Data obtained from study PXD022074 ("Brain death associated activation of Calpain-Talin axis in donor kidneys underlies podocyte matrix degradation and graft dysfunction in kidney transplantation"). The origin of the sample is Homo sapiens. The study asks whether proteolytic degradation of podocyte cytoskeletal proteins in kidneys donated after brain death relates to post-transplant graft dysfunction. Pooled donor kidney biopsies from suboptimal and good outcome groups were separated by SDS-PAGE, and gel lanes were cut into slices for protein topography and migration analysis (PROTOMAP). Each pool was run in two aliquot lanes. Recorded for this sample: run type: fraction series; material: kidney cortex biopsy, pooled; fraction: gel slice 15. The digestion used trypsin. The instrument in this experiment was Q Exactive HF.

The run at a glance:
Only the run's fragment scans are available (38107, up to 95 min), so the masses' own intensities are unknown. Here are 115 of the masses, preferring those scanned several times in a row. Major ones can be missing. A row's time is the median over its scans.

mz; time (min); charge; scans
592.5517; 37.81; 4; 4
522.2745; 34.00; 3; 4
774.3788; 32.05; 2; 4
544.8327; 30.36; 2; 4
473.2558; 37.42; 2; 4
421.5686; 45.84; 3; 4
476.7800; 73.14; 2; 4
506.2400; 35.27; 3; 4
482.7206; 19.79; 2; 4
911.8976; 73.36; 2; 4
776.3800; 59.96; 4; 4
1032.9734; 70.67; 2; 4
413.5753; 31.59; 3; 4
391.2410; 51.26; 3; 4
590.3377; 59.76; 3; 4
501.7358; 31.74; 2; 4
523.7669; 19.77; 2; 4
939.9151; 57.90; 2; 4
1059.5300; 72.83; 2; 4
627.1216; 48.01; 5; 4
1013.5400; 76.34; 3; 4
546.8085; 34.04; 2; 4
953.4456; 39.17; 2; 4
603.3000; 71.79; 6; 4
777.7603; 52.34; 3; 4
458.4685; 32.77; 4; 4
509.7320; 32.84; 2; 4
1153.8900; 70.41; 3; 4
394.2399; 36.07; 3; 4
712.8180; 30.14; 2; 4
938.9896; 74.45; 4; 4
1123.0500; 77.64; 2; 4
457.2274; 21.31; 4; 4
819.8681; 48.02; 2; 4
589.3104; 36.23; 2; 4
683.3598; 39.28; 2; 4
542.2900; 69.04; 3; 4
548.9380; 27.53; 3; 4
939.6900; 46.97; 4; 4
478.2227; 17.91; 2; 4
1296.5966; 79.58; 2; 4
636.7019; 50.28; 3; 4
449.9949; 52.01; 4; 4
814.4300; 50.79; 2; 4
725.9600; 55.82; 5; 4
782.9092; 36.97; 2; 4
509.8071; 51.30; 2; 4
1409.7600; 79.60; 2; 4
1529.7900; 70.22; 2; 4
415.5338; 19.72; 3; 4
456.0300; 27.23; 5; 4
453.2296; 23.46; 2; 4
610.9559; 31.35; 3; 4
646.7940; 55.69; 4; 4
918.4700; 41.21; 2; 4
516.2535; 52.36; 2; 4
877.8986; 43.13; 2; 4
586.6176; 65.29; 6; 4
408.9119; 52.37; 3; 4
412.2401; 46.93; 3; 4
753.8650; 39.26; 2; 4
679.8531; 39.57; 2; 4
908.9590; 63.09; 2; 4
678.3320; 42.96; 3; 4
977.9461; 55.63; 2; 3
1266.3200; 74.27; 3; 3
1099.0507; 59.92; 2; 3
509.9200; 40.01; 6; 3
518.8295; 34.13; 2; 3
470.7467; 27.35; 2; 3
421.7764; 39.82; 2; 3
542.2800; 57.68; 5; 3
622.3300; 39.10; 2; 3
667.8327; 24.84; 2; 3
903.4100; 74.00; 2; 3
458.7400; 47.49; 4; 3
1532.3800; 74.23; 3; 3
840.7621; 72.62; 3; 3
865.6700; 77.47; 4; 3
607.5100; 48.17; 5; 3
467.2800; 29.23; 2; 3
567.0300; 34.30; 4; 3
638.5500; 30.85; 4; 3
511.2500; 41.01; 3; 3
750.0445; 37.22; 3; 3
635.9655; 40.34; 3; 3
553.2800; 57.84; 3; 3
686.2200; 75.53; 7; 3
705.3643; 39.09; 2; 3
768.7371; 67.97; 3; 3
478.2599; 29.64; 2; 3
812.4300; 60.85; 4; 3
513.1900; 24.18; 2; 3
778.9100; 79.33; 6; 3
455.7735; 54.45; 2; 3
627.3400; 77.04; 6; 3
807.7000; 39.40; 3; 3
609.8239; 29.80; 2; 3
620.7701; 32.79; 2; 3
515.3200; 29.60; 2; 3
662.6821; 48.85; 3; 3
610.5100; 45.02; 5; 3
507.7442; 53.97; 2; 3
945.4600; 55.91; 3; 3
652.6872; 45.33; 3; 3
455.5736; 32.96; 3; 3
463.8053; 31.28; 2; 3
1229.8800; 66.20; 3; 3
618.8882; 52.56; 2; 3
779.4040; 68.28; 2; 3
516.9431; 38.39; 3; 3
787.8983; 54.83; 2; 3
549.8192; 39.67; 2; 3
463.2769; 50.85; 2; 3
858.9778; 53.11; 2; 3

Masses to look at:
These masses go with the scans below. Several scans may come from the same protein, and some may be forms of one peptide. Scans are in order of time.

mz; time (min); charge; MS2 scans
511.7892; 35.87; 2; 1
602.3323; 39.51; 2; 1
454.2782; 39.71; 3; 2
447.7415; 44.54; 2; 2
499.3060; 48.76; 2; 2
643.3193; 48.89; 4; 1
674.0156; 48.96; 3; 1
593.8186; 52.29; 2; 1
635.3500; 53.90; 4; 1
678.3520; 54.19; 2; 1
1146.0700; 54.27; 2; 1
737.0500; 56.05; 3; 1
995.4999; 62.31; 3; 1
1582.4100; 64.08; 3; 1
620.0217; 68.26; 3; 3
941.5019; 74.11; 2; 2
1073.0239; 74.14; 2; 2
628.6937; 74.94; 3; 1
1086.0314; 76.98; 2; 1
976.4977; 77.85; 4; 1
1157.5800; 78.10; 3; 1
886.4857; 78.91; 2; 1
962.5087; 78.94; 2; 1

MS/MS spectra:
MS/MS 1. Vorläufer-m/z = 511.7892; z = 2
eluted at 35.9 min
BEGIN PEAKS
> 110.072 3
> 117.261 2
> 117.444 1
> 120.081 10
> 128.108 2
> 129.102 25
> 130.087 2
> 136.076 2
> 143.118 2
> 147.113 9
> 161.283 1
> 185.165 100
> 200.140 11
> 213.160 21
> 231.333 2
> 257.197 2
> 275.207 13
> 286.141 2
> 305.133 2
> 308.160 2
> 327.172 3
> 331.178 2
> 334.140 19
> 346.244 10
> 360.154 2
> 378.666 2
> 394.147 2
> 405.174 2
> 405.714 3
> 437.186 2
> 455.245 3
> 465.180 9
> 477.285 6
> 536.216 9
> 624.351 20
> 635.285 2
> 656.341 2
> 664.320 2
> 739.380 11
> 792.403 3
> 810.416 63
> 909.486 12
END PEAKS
Best candidate: LVADFMAKK, almost certain, 99%
Explained peaks: 120.081 is imm. F; 129.102 is y1-18; 130.087 is y1-17; 147.113 is y1; 185.165 is a2; 200.140 is internal AK; 213.160 is b2; 257.197 is y2-18; 275.207 is y2; 286.141 is internal VAD; 331.178 is internal MAK; 334.140 is internal ADF; 346.244 is y3; 405.714 is y7^2; 455.245 is y8^2; 465.180 is internal ADFM; 477.285 is y4; 624.351 is y5; 739.380 is y6; 792.403 is y7-18; 810.416 is y7; 909.486 is y8

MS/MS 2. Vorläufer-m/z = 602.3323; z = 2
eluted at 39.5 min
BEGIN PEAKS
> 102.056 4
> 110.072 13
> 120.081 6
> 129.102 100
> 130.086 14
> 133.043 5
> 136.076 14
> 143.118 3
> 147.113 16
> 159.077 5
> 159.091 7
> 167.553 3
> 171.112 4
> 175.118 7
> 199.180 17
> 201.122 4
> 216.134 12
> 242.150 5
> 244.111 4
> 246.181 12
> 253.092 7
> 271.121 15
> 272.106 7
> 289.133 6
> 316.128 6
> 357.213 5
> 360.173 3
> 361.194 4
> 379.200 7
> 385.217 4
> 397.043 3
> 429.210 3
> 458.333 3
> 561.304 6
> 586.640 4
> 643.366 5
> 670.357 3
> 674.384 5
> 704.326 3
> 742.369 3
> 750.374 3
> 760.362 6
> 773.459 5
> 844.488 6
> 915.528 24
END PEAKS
Best candidate: C[Carbamidomethyl]KAAVLWEVK, almost certain, 99%
Explained peaks: 102.056 is imm. E; 129.102 is y1-18; 130.086 is y1-17; 133.043 is a1; 147.113 is y1; 159.091 is imm. W; 242.150 is internal AAV; 246.181 is y2; 271.121 is b2-18; 272.106 is b2-17; 289.133 is b2; 357.213 is y3-18; 360.173 is b3; 429.210 is internal LWE; 561.304 is y4; 643.366 is b6; 674.384 is y5; 773.459 is y6; 844.488 is y7; 915.528 is y8

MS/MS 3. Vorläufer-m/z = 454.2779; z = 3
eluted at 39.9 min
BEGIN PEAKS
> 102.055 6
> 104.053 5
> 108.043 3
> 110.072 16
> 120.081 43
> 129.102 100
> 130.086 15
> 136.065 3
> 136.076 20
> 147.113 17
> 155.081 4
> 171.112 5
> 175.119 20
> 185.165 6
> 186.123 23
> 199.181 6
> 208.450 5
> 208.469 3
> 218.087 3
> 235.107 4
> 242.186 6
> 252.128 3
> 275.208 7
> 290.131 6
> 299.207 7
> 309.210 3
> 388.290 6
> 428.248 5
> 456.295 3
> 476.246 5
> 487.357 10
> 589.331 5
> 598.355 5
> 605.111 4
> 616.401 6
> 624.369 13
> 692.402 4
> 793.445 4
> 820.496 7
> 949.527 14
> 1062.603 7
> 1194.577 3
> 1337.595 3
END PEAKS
Best candidate: IGKIEGFEVLKK, almost certain, 99%
Explained peaks: 102.055 is imm. E; 120.081 is imm. F; 129.102 is y1-18; 130.086 is y1-17; 147.113 is y1; 171.112 is b2; 275.208 is y2; 299.207 is b3; 388.290 is y3; 428.248 is internal GKIE; 487.357 is y4; 598.355 is b6; 616.401 is y5; 624.369 is y11^2; 820.496 is y7; 949.527 is y8; 1062.603 is y9

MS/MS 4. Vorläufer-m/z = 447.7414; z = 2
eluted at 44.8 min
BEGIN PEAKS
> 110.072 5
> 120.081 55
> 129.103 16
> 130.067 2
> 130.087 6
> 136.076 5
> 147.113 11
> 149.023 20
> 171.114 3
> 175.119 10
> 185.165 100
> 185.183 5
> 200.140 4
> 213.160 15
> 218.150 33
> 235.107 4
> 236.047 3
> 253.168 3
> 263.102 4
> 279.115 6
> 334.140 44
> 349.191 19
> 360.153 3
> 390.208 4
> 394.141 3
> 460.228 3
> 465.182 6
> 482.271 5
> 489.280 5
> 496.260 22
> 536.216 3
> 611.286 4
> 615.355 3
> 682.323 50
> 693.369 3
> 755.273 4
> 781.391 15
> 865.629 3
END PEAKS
Against scan 1, this peptide measures about 128.10 Da lighter. Shared peaks include scan 1's b2 and y1. Shifted by that mass: that scan's y3 to 218.150 (y2 here), y4 to 349.191 (y3 here), y5 to 496.260 (y4 here), y6 to 611.286 (y5 here), y7 to 682.323 (y6 here).
Best candidate: LVADFMAK, almost certain, 99%
Explained peaks: 120.081 is imm. F; 129.103 is y1-18; 130.087 is y1-17; 147.113 is y1; 171.114 is internal VA; 185.165 is a2; 200.140 is y2-18; 213.160 is b2; 218.150 is y2; 235.107 is internal DF-28; 263.102 is internal DF; 279.115 is internal FM; 334.140 is internal ADF; 349.191 is y3; 394.141 is internal DFM; 465.182 is internal ADFM; 496.260 is y4; 611.286 is y5; 682.323 is y6; 781.391 is y7

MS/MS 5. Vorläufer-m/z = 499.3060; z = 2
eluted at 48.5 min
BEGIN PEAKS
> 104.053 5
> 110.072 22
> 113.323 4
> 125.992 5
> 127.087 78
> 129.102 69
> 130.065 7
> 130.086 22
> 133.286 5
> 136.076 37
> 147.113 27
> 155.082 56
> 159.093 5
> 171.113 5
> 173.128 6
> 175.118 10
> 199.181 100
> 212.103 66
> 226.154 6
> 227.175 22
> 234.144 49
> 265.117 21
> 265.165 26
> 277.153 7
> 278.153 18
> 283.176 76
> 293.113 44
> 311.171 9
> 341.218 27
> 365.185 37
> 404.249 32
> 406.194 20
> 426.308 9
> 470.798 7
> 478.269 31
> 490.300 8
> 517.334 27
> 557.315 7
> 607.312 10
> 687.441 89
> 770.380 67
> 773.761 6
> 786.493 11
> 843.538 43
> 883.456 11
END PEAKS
Best candidate: GPGVGLLGISK, almost certain, 99%
Explained peaks: 127.087 is a2; 129.102 is y1-18; 130.086 is y1-17; 147.113 is y1; 155.082 is b2; 171.113 is internal GL; 212.103 is b3; 234.144 is y2; 283.176 is a4; 311.171 is b4; 341.218 is internal GLLG; 404.249 is y4; 470.798 is y10^2; 490.300 is precursor-18^2; 517.334 is y5; 687.441 is y7; 843.538 is y9
Likely co-fragmented peptide: ILYELSMK, 2+, precursor 498.78. Ions: 227.175 is b2; 278.153 is y2; 365.185 is y3; 478.269 is y4; 607.312 is y5; 770.380 is y6; 883.456 is y7

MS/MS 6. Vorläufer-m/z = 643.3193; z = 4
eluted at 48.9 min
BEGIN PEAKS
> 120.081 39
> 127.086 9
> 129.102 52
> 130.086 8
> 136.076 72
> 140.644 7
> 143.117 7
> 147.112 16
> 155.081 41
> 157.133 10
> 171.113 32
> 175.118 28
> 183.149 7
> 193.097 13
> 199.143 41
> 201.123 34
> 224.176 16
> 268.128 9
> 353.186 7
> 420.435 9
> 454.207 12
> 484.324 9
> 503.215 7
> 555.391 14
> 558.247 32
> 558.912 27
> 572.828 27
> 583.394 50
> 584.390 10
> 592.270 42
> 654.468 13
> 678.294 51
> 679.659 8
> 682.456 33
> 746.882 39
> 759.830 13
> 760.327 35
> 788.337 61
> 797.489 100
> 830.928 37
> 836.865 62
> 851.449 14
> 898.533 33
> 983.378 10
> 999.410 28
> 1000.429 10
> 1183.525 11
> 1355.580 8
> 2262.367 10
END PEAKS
Best candidate: LRLTVVDTPGYGDAINC[Carbamidomethyl]RDC[Carbamidomethyl]FK, almost certain, 99%
Explained peaks: 120.081 is imm. F; 127.086 is b2-17^2; 129.102 is y1-18; 130.086 is y1-17; 136.076 is imm. Y; 147.112 is y1; 155.081 is internal PG; 199.143 is internal VV; 201.123 is internal TV; 454.207 is y3; 484.324 is b4; 558.247 is y14^3; 583.394 is b5; 592.270 is y9^2; 654.468 is a6; 678.294 is y11^2; 682.456 is b6; 759.830 is y12^2; 788.337 is y13^2; 797.489 is b7; 836.865 is y14^2; 898.533 is b8; 999.410 is y7; 1183.525 is y9; 1355.580 is y11

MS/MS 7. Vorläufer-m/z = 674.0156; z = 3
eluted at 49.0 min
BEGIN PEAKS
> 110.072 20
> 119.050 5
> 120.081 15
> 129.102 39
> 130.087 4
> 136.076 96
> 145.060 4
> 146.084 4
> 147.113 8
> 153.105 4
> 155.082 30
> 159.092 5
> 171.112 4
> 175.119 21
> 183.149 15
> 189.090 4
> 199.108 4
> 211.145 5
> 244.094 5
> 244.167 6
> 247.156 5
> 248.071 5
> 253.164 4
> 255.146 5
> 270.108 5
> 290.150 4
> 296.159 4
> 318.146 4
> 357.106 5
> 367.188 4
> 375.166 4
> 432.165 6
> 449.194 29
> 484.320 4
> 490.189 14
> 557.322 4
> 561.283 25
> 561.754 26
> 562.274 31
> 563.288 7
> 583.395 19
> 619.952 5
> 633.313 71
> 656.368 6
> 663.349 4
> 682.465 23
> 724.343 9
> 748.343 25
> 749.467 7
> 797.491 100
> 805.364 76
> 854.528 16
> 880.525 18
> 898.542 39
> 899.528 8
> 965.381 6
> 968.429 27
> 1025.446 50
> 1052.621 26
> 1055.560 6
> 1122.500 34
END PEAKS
Relative to scan 6, the neutral mass is about 550.22 Da lighter. Recurring here: scan 6's b4, b5, b6, b7 and b8. Shifted by that mass, divided by the ion's charge: scan 6's y7 to 449.194 (y3 here), y9 to 633.313 (y5 here), y11 to 805.364 (y7 here), y14^2 to 561.754 (y10^2 here).
Best candidate: LRLTVVDTPGYGDAINC[Carbamidomethyl]R, almost certain, 99%
Explained peaks: 136.076 is imm. Y; 155.082 is internal PG; 171.112 is internal TP-28; 175.119 is y1; 199.108 is internal TP; 244.094 is internal GDA; 253.164 is b2-17; 318.146 is internal PGY; 375.166 is internal PGYG; 432.165 is y3-17; 449.194 is y3; 484.320 is b4; 561.754 is y10^2; 562.274 is y4; 583.395 is b5; 633.313 is y5; 682.465 is b6; 748.343 is y6; 797.491 is b7; 805.364 is y7; 880.525 is b8-18; 898.542 is b8; 968.429 is y8; 1025.446 is y9; 1052.621 is b10; 1122.500 is y10

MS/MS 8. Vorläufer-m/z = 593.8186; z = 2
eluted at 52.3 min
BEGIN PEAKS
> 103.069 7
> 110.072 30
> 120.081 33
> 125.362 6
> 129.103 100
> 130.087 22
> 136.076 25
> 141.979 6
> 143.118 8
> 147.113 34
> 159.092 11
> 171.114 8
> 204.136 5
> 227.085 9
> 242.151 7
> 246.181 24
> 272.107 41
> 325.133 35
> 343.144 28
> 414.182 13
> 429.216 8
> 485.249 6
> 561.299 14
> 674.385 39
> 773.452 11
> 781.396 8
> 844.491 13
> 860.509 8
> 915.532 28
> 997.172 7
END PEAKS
Against scan 2, the neutral mass is about 17.03 Da lighter. The peaks in common include that scan's y1, y2, y4, y5, y6, y7 and y8. Shifted by that mass: that scan's b2 to 272.107, b3 to 343.144.
Best candidate: C[Pyro-carbamidomethyl]KAAVLWEVK, more likely than not, 75%
Explained peaks: 129.103 is y1-18; 130.087 is y1-17; 143.118 is internal AV-28; 147.113 is y1; 159.092 is imm. W; 171.114 is internal AV; 242.151 is internal AAV; 246.181 is y2; 272.107 is b2; 325.133 is b3-18; 343.144 is b3; 414.182 is b4; 429.216 is internal LWE; 561.299 is y4; 674.385 is y5; 773.452 is y6; 844.491 is y7; 915.532 is y8

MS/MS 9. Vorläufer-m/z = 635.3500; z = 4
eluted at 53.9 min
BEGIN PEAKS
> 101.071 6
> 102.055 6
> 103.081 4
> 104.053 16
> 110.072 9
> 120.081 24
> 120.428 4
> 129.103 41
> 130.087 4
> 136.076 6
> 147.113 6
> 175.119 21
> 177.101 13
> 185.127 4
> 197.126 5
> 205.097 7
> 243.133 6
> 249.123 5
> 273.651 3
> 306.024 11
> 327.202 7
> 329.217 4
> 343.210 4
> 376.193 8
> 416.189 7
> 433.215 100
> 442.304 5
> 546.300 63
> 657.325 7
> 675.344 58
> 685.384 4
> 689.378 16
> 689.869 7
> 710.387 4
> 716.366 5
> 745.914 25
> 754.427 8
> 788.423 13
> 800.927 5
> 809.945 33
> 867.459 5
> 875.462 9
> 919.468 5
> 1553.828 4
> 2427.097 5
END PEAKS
Best candidate: ISKIENLSNLHQLQMLELGSNR via the M+1 peak, almost certain, 99%
Explained peaks: 101.071 is imm. Q; 102.055 is imm. E; 104.053 is imm. M; 110.072 is imm. H; 175.119 is y1; 243.133 is internal IE; 273.651 is y5^2; 329.217 is b3; 376.193 is y3; 416.189 is y4-17; 433.215 is y4; 442.304 is b4; 546.300 is y5; 657.325 is y6-18; 675.344 is y6; 685.384 is b6; 689.378 is b12^2; 745.914 is b13^2; 788.423 is y7; 809.945 is b14^2; 875.462 is b15^2; 919.468 is y8

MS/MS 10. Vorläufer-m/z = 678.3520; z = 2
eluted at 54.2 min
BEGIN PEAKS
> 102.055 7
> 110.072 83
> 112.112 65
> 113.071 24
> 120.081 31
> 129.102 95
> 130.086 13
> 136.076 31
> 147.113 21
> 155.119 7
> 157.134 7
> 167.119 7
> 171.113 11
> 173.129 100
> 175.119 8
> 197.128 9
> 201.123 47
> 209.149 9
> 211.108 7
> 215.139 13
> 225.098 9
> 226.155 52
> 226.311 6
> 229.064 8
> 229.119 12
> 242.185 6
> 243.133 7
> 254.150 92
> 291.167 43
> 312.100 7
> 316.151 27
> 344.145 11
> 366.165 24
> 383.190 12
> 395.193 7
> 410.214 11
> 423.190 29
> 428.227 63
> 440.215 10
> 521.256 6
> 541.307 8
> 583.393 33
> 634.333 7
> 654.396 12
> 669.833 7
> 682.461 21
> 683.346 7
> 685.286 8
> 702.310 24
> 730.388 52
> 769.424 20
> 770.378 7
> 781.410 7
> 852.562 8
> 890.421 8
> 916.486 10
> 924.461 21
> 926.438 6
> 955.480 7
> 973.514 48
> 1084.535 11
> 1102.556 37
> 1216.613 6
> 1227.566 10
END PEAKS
Best candidate: [Delta:H(2)C(2)]-INEGFDLLHSGK, more likely than not, 65%
Explained peaks: 102.055 is imm. E; 110.072 is imm. H; 112.112 is a1; 120.081 is imm. F; 129.102 is y1-18; 130.086 is y1-17; 147.113 is y1; 201.123 is internal DL-28; 225.098 is internal HS; 226.155 is a2; 229.119 is internal DL; 254.150 is b2; 291.167 is y3; 366.165 is b3-17; 383.190 is b3; 410.214 is y4-18; 423.190 is b4-17; 428.227 is y4; 440.215 is b4; 541.307 is y5; 654.396 is y6; 669.833 is precursor-17^2; 685.286 is b6-17; 702.310 is b6; 769.424 is y7; 916.486 is y8; 973.514 is y9; 1084.535 is y10-18; 1102.556 is y10; 1216.613 is y11

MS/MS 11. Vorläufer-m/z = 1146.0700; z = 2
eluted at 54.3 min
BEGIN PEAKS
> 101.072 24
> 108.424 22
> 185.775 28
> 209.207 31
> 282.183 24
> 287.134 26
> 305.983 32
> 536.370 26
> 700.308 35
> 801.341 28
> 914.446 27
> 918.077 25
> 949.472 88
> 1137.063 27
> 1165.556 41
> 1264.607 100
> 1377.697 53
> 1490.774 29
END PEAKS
Best candidate: SAQFEHTLLVTDTGC[Carbamidomethyl]EILTR, highly likely, 90%
Explained peaks: 101.072 is imm. Q; 287.134 is b3; 700.308 is b6; 801.341 is b7; 914.446 is b8; 949.472 is y8; 1137.063 is precursor-18^2; 1165.556 is y10; 1264.607 is y11; 1377.697 is y12; 1490.774 is y13

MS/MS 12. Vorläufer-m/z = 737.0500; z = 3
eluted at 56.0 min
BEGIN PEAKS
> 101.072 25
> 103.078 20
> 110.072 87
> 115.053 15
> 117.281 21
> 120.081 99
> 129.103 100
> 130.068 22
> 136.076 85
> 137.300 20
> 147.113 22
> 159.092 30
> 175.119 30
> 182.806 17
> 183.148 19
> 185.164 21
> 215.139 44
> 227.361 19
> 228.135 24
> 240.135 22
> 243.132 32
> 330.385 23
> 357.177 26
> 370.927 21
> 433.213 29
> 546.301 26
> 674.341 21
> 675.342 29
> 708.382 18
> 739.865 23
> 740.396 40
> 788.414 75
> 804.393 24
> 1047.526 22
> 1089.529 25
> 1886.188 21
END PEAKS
Best candidate: IENLSNLHQLQMLELGSNR, highly likely, 90%
Explained peaks: 101.072 is imm. Q; 110.072 is imm. H; 175.119 is y1; 215.139 is a2; 243.132 is b2; 357.177 is b3; 433.213 is y4; 546.301 is y5; 675.342 is y6; 788.414 is y7; 1047.526 is y9

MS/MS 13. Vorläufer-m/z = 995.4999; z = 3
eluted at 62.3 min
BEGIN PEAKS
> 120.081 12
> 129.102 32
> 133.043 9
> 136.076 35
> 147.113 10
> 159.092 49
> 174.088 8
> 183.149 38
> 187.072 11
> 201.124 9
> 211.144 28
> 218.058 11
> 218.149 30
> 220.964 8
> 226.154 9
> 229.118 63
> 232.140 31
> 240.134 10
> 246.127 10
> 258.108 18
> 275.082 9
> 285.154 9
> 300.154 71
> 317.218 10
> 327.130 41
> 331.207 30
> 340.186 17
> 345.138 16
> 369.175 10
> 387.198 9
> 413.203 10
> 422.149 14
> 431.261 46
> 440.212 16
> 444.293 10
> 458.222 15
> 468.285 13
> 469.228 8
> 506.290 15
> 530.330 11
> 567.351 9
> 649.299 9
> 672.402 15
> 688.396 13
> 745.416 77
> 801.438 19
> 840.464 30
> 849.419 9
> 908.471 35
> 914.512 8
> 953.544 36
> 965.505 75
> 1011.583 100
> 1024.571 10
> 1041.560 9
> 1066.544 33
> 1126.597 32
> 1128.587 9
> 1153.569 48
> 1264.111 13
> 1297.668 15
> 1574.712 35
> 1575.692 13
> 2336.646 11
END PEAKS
Best candidate: IDAASPLEKVC[Carbamidomethyl]LIGC[Carbamidomethyl]GFSTGYGSAVNVAK, almost certain, 99%
Explained peaks: 120.081 is imm. F; 129.102 is y1-18; 133.043 is imm. C(cam); 136.076 is imm. Y; 147.113 is y1; 183.149 is internal PL-28; 187.072 is internal DA; 201.124 is a2; 211.144 is internal PL; 218.058 is internal GC[Carbamidomethyl]; 218.149 is y2; 229.118 is b2; 258.108 is internal DAA; 275.082 is internal GC[Carbamidomethyl]G; 285.154 is internal AVN; 300.154 is b3; 317.218 is y3; 340.186 is internal PLE; 345.138 is internal DAAS; 422.149 is internal GC[Carbamidomethyl]GF; 431.261 is y4; 440.212 is b5-18; 458.222 is b5; 530.330 is y5; 567.351 is internal PLEKV; 688.396 is y7; 745.416 is y8; 908.471 is y9; 965.505 is y10; 1024.571 is b10; 1066.544 is y11; 1153.569 is y12; 1297.668 is b12; 1574.712 is y16

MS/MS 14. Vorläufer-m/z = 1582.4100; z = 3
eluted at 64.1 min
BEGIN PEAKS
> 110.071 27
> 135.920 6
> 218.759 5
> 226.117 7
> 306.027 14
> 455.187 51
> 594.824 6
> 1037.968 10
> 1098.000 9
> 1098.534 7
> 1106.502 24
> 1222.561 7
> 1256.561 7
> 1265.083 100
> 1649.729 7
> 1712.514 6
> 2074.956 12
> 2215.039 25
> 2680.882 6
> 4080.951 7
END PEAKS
Best candidate: not identified

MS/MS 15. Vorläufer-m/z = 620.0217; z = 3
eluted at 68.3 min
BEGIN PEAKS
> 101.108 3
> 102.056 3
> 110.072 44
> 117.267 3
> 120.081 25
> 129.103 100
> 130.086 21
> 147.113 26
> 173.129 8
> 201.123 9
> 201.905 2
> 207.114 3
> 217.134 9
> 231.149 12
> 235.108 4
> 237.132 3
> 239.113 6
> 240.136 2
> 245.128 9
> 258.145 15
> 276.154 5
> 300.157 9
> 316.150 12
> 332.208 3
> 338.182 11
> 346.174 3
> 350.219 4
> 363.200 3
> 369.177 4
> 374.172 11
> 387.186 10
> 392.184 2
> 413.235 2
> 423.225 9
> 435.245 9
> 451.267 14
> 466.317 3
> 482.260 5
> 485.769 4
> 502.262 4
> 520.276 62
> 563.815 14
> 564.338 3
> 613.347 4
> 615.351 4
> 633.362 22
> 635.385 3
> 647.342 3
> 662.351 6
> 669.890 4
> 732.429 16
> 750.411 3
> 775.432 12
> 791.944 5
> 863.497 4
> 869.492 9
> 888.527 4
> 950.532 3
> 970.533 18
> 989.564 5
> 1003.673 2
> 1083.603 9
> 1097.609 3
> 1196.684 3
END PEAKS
Best candidate: KFSLDALITHVLPFEK, almost certain, 99%
Explained peaks: 101.108 is a1; 102.056 is imm. E; 110.072 is imm. H; 120.081 is imm. F; 129.103 is y1-18; 130.086 is y1-17; 147.113 is y1; 173.129 is internal SL-28; 201.123 is internal SL; 217.134 is internal PF-28; 235.108 is internal FS; 237.132 is internal HV; 239.113 is internal TH; 245.128 is internal PF; 258.145 is y2-18; 276.154 is y2; 300.157 is internal LDA; 316.150 is internal SLD; 338.182 is internal THV; 346.174 is b3-17; 350.219 is internal HVL; 363.200 is b3; 374.172 is internal PFE; 387.186 is internal SLDA; 413.235 is internal LDAL; 423.225 is y3; 435.245 is y7^2; 451.267 is internal ITHV; 485.769 is y8^2; 502.262 is y4-18; 520.276 is y4; 563.815 is b10^2; 613.347 is b11^2; 615.351 is y5-18; 633.362 is y5; 662.351 is b6; 669.890 is b12^2; 732.429 is y6; 775.432 is b7; 791.944 is b14^2; 869.492 is y7; 888.527 is b8; 970.533 is y8; 989.564 is b9; 1083.603 is y9; 1196.684 is y10

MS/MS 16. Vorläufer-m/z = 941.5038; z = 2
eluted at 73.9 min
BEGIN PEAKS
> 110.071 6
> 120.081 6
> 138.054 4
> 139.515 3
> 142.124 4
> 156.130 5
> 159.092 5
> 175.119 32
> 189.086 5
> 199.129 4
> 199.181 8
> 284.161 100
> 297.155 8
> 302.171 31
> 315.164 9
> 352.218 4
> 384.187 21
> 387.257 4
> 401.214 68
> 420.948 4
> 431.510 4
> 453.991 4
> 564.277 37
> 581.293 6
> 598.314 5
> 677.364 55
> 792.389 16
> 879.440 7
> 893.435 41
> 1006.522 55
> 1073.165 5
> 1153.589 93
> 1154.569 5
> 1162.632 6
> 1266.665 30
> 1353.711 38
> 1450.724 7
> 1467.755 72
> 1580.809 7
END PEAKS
Best candidate: STLINSLFLTDLYPER, almost certain, 99%
Explained peaks: 120.081 is imm. F; 175.119 is y1; 189.086 is b2; 284.161 is b3-18; 297.155 is internal INS-18; 302.171 is b3; 315.164 is internal INS; 384.187 is y3-17; 401.214 is y3; 564.277 is y4; 598.314 is b6-18; 677.364 is y5; 792.389 is y6; 893.435 is y7; 1006.522 is y8; 1153.589 is y9; 1266.665 is y10; 1353.711 is y11; 1450.724 is y12-17; 1467.755 is y12

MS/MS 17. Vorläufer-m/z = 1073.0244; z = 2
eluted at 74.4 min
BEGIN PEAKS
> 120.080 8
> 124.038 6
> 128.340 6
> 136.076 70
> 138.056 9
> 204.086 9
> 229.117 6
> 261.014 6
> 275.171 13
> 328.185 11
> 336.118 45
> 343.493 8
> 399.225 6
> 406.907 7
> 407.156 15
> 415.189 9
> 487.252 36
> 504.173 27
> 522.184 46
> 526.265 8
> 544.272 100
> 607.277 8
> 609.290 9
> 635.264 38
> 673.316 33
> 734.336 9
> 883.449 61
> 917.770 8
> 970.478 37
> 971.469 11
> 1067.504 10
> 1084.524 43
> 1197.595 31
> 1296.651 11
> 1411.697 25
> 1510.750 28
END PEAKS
Best candidate: DGYADIVDVLNSPLEGPDQK, almost certain, 99%
Explained peaks: 136.076 is imm. Y; 229.117 is internal DI; 275.171 is y2; 328.185 is internal DIV; 336.118 is b3; 399.225 is internal ADIV; 407.156 is b4; 487.252 is y4; 504.173 is b5-18; 522.184 is b5; 526.265 is y5-18; 544.272 is y5; 609.290 is internal PLEGPD; 635.264 is b6; 673.316 is y6; 734.336 is b7; 883.449 is y8; 970.478 is y9; 1067.504 is y10-17; 1084.524 is y10; 1197.595 is y11; 1411.697 is y13; 1510.750 is y14

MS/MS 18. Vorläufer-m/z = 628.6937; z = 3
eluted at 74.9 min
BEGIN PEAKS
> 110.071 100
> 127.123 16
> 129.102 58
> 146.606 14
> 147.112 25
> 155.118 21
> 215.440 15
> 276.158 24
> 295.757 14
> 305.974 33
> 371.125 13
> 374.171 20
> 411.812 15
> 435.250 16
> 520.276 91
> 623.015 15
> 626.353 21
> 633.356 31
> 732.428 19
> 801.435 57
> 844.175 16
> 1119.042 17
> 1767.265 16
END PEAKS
Relative to scan 15, this peptide measures about 26.02 Da heavier. Recurring here: that scan's y1, y2, y4, y5, y6 and y7^2. Moved by the same mass, divided by the ion's charge: that scan's b7 to 801.435, b11^2 to 626.353.
Best candidate: [Delta:H(2)C(2)]-KFSLDALITHVLPFEK, highly likely, 85%
Explained peaks: 110.071 is imm. H; 127.123 is a1; 129.102 is y1-18; 147.112 is y1; 155.118 is b1; 276.158 is y2; 374.171 is internal PFE; 435.250 is y7^2; 520.276 is y4; 623.015 is precursor-17^3; 626.353 is b11^2; 633.356 is y5; 732.428 is y6; 801.435 is b7

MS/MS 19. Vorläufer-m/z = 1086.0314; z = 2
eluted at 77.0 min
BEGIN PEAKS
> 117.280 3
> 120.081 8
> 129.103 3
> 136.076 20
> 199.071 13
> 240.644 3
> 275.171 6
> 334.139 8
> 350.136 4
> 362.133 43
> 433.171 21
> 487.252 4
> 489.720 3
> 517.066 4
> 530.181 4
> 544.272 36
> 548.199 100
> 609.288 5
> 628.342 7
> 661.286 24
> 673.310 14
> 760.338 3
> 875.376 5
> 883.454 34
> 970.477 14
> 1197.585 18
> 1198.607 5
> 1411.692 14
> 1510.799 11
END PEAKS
Compared with scan 17, this peptide measures about 26.01 Da heavier. Shared peaks include scan 17's y2, y4, y5, y6, y8, y9 and y13. Shifted by that mass: scan 17's b3 to 362.133, b4 to 433.171, b5 to 548.199, b6 to 661.286, b7 to 760.338.
Best candidate: [Delta:H(2)C(2)]-DGYADIVDVLNSPLEGPDQK, highly likely, 90%
Explained peaks: 129.103 is y1-18; 136.076 is imm. Y; 199.071 is b2; 275.171 is y2; 334.139 is a3; 350.136 is internal YAD; 362.133 is b3; 433.171 is b4; 487.252 is y4; 530.181 is b5-18; 544.272 is y5; 548.199 is b5; 609.288 is internal PLEGPD; 661.286 is b6; 673.310 is y6; 760.338 is b7; 875.376 is b8; 883.454 is y8; 970.477 is y9; 1411.692 is y13

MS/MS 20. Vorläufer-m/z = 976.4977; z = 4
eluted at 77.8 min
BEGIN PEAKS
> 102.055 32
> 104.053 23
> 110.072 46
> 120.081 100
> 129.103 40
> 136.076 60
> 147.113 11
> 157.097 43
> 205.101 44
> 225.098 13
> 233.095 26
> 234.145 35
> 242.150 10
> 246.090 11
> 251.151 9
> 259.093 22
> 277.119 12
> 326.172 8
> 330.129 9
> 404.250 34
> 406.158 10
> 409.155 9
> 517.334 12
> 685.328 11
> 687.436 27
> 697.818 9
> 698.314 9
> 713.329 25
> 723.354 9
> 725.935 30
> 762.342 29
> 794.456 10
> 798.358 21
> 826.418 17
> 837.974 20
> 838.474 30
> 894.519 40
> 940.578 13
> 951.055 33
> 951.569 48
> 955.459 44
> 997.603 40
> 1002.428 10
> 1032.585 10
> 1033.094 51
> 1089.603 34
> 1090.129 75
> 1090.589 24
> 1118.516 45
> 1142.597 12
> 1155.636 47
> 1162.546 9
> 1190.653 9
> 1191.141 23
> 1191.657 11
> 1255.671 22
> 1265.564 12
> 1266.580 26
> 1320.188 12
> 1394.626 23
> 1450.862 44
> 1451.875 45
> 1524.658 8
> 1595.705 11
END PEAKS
Relative to scan 5, the neutral mass is about 2905.36 Da heavier. Recurring here: scan 5's y1, y2, y4, y5 and y7.
Best candidate: TMETLHLEYFEEAMNYLLSHPEVKGPGVGLLGISK, almost certain, 99%
Explained peaks: 102.055 is imm. E; 104.053 is imm. M; 110.072 is imm. H; 120.081 is imm. F; 129.103 is y1-18; 136.076 is imm. Y; 147.113 is y1; 157.097 is internal GV; 205.101 is a2; 225.098 is internal SH; 233.095 is b2; 234.145 is y2; 246.090 is internal MN; 251.151 is internal LH; 259.093 is internal EE; 277.119 is internal FE; 326.172 is internal PEV; 330.129 is internal EEA; 404.250 is y4; 406.158 is internal FEE; 409.155 is internal MNY; 517.334 is y5; 685.328 is a6; 687.436 is y7; 697.818 is b11^2; 698.314 is b11^2 isotope; 713.329 is b6; 725.935 is y15^2; 762.342 is b12^2; 794.456 is y16^2; 826.418 is b7; 837.974 is y17^2; 838.474 is y17^2 isotope; 894.519 is y18^2; 940.578 is y10; 951.055 is y19^2; 955.459 is b8; 997.603 is y11; 1032.585 is y20^2; 1089.603 is y21^2; 1118.516 is b9; 1190.653 is y23^2; 1266.580 is b21-18^2; 1394.626 is b11; 1450.862 is y15; 1451.875 is y15 isotope

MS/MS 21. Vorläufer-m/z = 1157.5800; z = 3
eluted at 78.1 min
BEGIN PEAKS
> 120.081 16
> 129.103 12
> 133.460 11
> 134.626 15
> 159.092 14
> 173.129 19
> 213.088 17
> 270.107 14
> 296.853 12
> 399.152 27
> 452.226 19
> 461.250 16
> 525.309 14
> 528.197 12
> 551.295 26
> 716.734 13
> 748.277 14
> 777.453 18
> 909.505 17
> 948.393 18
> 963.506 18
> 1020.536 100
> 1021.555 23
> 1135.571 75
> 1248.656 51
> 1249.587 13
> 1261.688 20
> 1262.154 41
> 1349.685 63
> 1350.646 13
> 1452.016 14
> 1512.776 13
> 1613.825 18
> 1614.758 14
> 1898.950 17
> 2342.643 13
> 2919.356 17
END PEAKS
Best candidate: ISPDGEEGYPGELKVWVTYTLDGGELIVNYR via the M+1 peak, highly likely, 90%
Explained peaks: 159.092 is imm. W; 173.129 is a2; 213.088 is internal PD; 270.107 is internal PDG; 399.152 is internal PDGE; 452.226 is y3; 528.197 is internal PDGEE; 551.295 is y4; 777.453 is y6; 948.393 is b9; 1020.536 is y9; 1135.571 is y10; 1248.656 is y11; 1261.688 is y22^2; 1349.685 is y12; 1512.776 is y13; 1613.825 is y14; 1898.950 is y16

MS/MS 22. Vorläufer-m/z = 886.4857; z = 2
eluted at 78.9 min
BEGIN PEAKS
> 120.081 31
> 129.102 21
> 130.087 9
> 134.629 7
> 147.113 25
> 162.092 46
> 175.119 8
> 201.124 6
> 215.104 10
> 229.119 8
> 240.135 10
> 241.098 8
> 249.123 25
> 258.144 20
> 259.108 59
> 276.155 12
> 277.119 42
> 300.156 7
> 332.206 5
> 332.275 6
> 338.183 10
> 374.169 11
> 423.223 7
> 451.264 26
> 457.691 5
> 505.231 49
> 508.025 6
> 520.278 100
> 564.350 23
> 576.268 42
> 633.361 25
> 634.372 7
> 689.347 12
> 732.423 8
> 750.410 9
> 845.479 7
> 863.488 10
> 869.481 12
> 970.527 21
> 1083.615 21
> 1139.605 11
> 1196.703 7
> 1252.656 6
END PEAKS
Compared with scan 15, this peptide measures about 86.09 Da lighter. The peaks in common include scan 15's y3, y4, y5, y6, y7, y8, y9 and y10. Moved by the same mass: that scan's b3 to 277.119 (b2 here), b6 to 576.268 (b5 here), b7 to 689.347 (b6 here).
Best candidate: [Acetyl]-FSLDALITHVLPFEK, highly likely, 90%
Explained peaks: 120.081 is imm. F; 129.102 is y1-18; 130.087 is y1-17; 147.113 is y1; 162.092 is a1; 201.124 is internal SL; 229.119 is internal LD; 249.123 is a2; 258.144 is y2-18; 259.108 is b2-18; 276.155 is y2; 277.119 is b2; 300.156 is internal LDA; 338.183 is internal THV; 374.169 is internal PFE; 423.223 is y3; 451.264 is internal ITHV; 505.231 is b4; 520.278 is y4; 576.268 is b5; 633.361 is y5; 634.372 is y11^2; 689.347 is b6; 732.423 is y6; 869.481 is y7; 970.527 is y8; 1083.615 is y9; 1139.605 is b10; 1196.703 is y10

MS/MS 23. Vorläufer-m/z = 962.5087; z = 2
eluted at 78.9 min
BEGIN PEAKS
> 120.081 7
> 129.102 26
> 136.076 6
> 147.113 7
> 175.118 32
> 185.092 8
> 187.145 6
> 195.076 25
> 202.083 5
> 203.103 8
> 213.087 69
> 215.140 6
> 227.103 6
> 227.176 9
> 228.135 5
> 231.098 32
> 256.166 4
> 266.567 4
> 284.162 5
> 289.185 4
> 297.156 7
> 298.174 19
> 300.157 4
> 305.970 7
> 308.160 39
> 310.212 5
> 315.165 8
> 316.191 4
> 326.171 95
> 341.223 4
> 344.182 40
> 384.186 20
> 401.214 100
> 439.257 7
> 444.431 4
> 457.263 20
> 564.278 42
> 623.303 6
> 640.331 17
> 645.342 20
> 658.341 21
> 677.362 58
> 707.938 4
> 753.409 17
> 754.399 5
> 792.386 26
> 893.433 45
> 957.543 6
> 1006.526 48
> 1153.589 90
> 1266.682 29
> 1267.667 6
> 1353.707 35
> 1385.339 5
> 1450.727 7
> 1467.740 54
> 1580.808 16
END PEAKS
Relative to scan 16, this peptide measures about 42.01 Da heavier. Recurring here: scan 16's y5, y6, y7, y8, y9, y10, y11 and y12. Moved by the same mass: scan 16's b2 to 231.098, b3 to 344.182.
Best candidate: [Acetyl]-STLINSLFLTDLYPER, highly likely, 85%
Explained peaks: 120.081 is imm. F; 136.076 is imm. Y; 175.118 is y1; 187.145 is internal TL-28; 202.083 is internal NS; 203.103 is a2; 213.087 is b2-18; 215.140 is internal TL; 227.103 is internal PE; 227.176 is internal LI; 228.135 is internal IN; 231.098 is b2; 297.156 is internal INS-18; 315.165 is internal INS; 316.191 is a3; 326.171 is b3-18; 344.182 is b3; 384.186 is y3-17; 401.214 is y3; 439.257 is b4-18; 457.263 is b4; 564.278 is y4; 640.331 is b6-18; 658.341 is b6; 677.362 is y5; 753.409 is b7-18; 754.399 is b7-17; 792.386 is y6; 893.433 is y7; 1006.526 is y8; 1153.589 is y9; 1266.682 is y10; 1353.707 is y11; 1450.727 is y12-17; 1467.740 is y12

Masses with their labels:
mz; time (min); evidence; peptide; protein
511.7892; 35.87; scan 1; LVADFMAKK; ADH1B (or a close relative)
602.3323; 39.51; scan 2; C[Carbamidomethyl]KAAVLWEVK; ADH1B
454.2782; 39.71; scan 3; IGKIEGFEVLKK; PPP1R7
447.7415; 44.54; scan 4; LVADFMAK; ADH1B (or a close relative)
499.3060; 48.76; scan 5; GPGVGLLGISK; ACOT2 (or a close relative)
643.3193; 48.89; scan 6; LRLTVVDTPGYGDAINC[Carbamidomethyl]RDC[Carbamidomethyl]FK; SEPTIN2
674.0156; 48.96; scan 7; LRLTVVDTPGYGDAINC[Carbamidomethyl]R; SEPTIN2
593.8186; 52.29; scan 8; C[Pyro-carbamidomethyl]KAAVLWEVK (uncertain); ADH1B, if the peptide is right
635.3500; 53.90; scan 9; ISKIENLSNLHQLQMLELGSNR via the M+1 peak; PPP1R7
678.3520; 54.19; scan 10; [Delta:H(2)C(2)]-INEGFDLLHSGK (uncertain); ADH1B (or a close relative), if the peptide is right
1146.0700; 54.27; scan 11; SAQFEHTLLVTDTGC[Carbamidomethyl]EILTR; METAP1
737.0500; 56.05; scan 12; IENLSNLHQLQMLELGSNR; PPP1R7
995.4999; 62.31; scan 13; IDAASPLEKVC[Carbamidomethyl]LIGC[Carbamidomethyl]GFSTGYGSAVNVAK; ADH1B (or a close relative)
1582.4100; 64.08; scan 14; unlabelled; -
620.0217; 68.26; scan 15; KFSLDALITHVLPFEK; ADH1B (or a close relative)
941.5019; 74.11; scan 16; STLINSLFLTDLYPER; SEPTIN2
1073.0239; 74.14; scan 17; DGYADIVDVLNSPLEGPDQK; ACOT2 (or a close relative)
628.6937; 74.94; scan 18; [Delta:H(2)C(2)]-KFSLDALITHVLPFEK; ADH1B (or a close relative)
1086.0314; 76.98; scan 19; [Delta:H(2)C(2)]-DGYADIVDVLNSPLEGPDQK; ACOT2 (or a close relative)
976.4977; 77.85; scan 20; TMETLHLEYFEEAMNYLLSHPEVKGPGVGLLGISK; ACOT2
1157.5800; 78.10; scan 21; ISPDGEEGYPGELKVWVTYTLDGGELIVNYR via the M+1 peak; GALM
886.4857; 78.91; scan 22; [Acetyl]-FSLDALITHVLPFEK; ADH1B (or a close relative)
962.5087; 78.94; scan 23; [Acetyl]-STLINSLFLTDLYPER; SEPTIN2

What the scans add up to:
- Scans 1, 2, 4, 13, 15, 18 and 22: 6 peptides of All-trans-retinol dehydrogenase [NAD(+)] ADH1B (ADH1B, P00325). These scans cover residues 10-19, 161-189 and 332-355 of its 375 residues. 5 of the peptides could also come from a close relative. Scans 8 and 10 may belong here too.
- Scans 3, 9 and 12: 3 peptides of Protein phosphatase 1 regulatory subunit 7 (PPP1R7, Q15435). These scans cover residues 88-99 and 176-197 of its 360 residues.
- Scans 5, 17, 19 and 20: 3 peptides of Acyl-coenzyme A thioesterase 2, mitochondrial (ACOT2, P49753). These scans cover residues 261-295 and 349-368 of its 483 residues. 2 of the peptides could also come from a close relative.
- Scans 6, 7, 16 and 23: 3 peptides of Septin-2 (SEPTIN2, Q15019). These scans cover residues 51-66 and 95-116 of its 361 residues.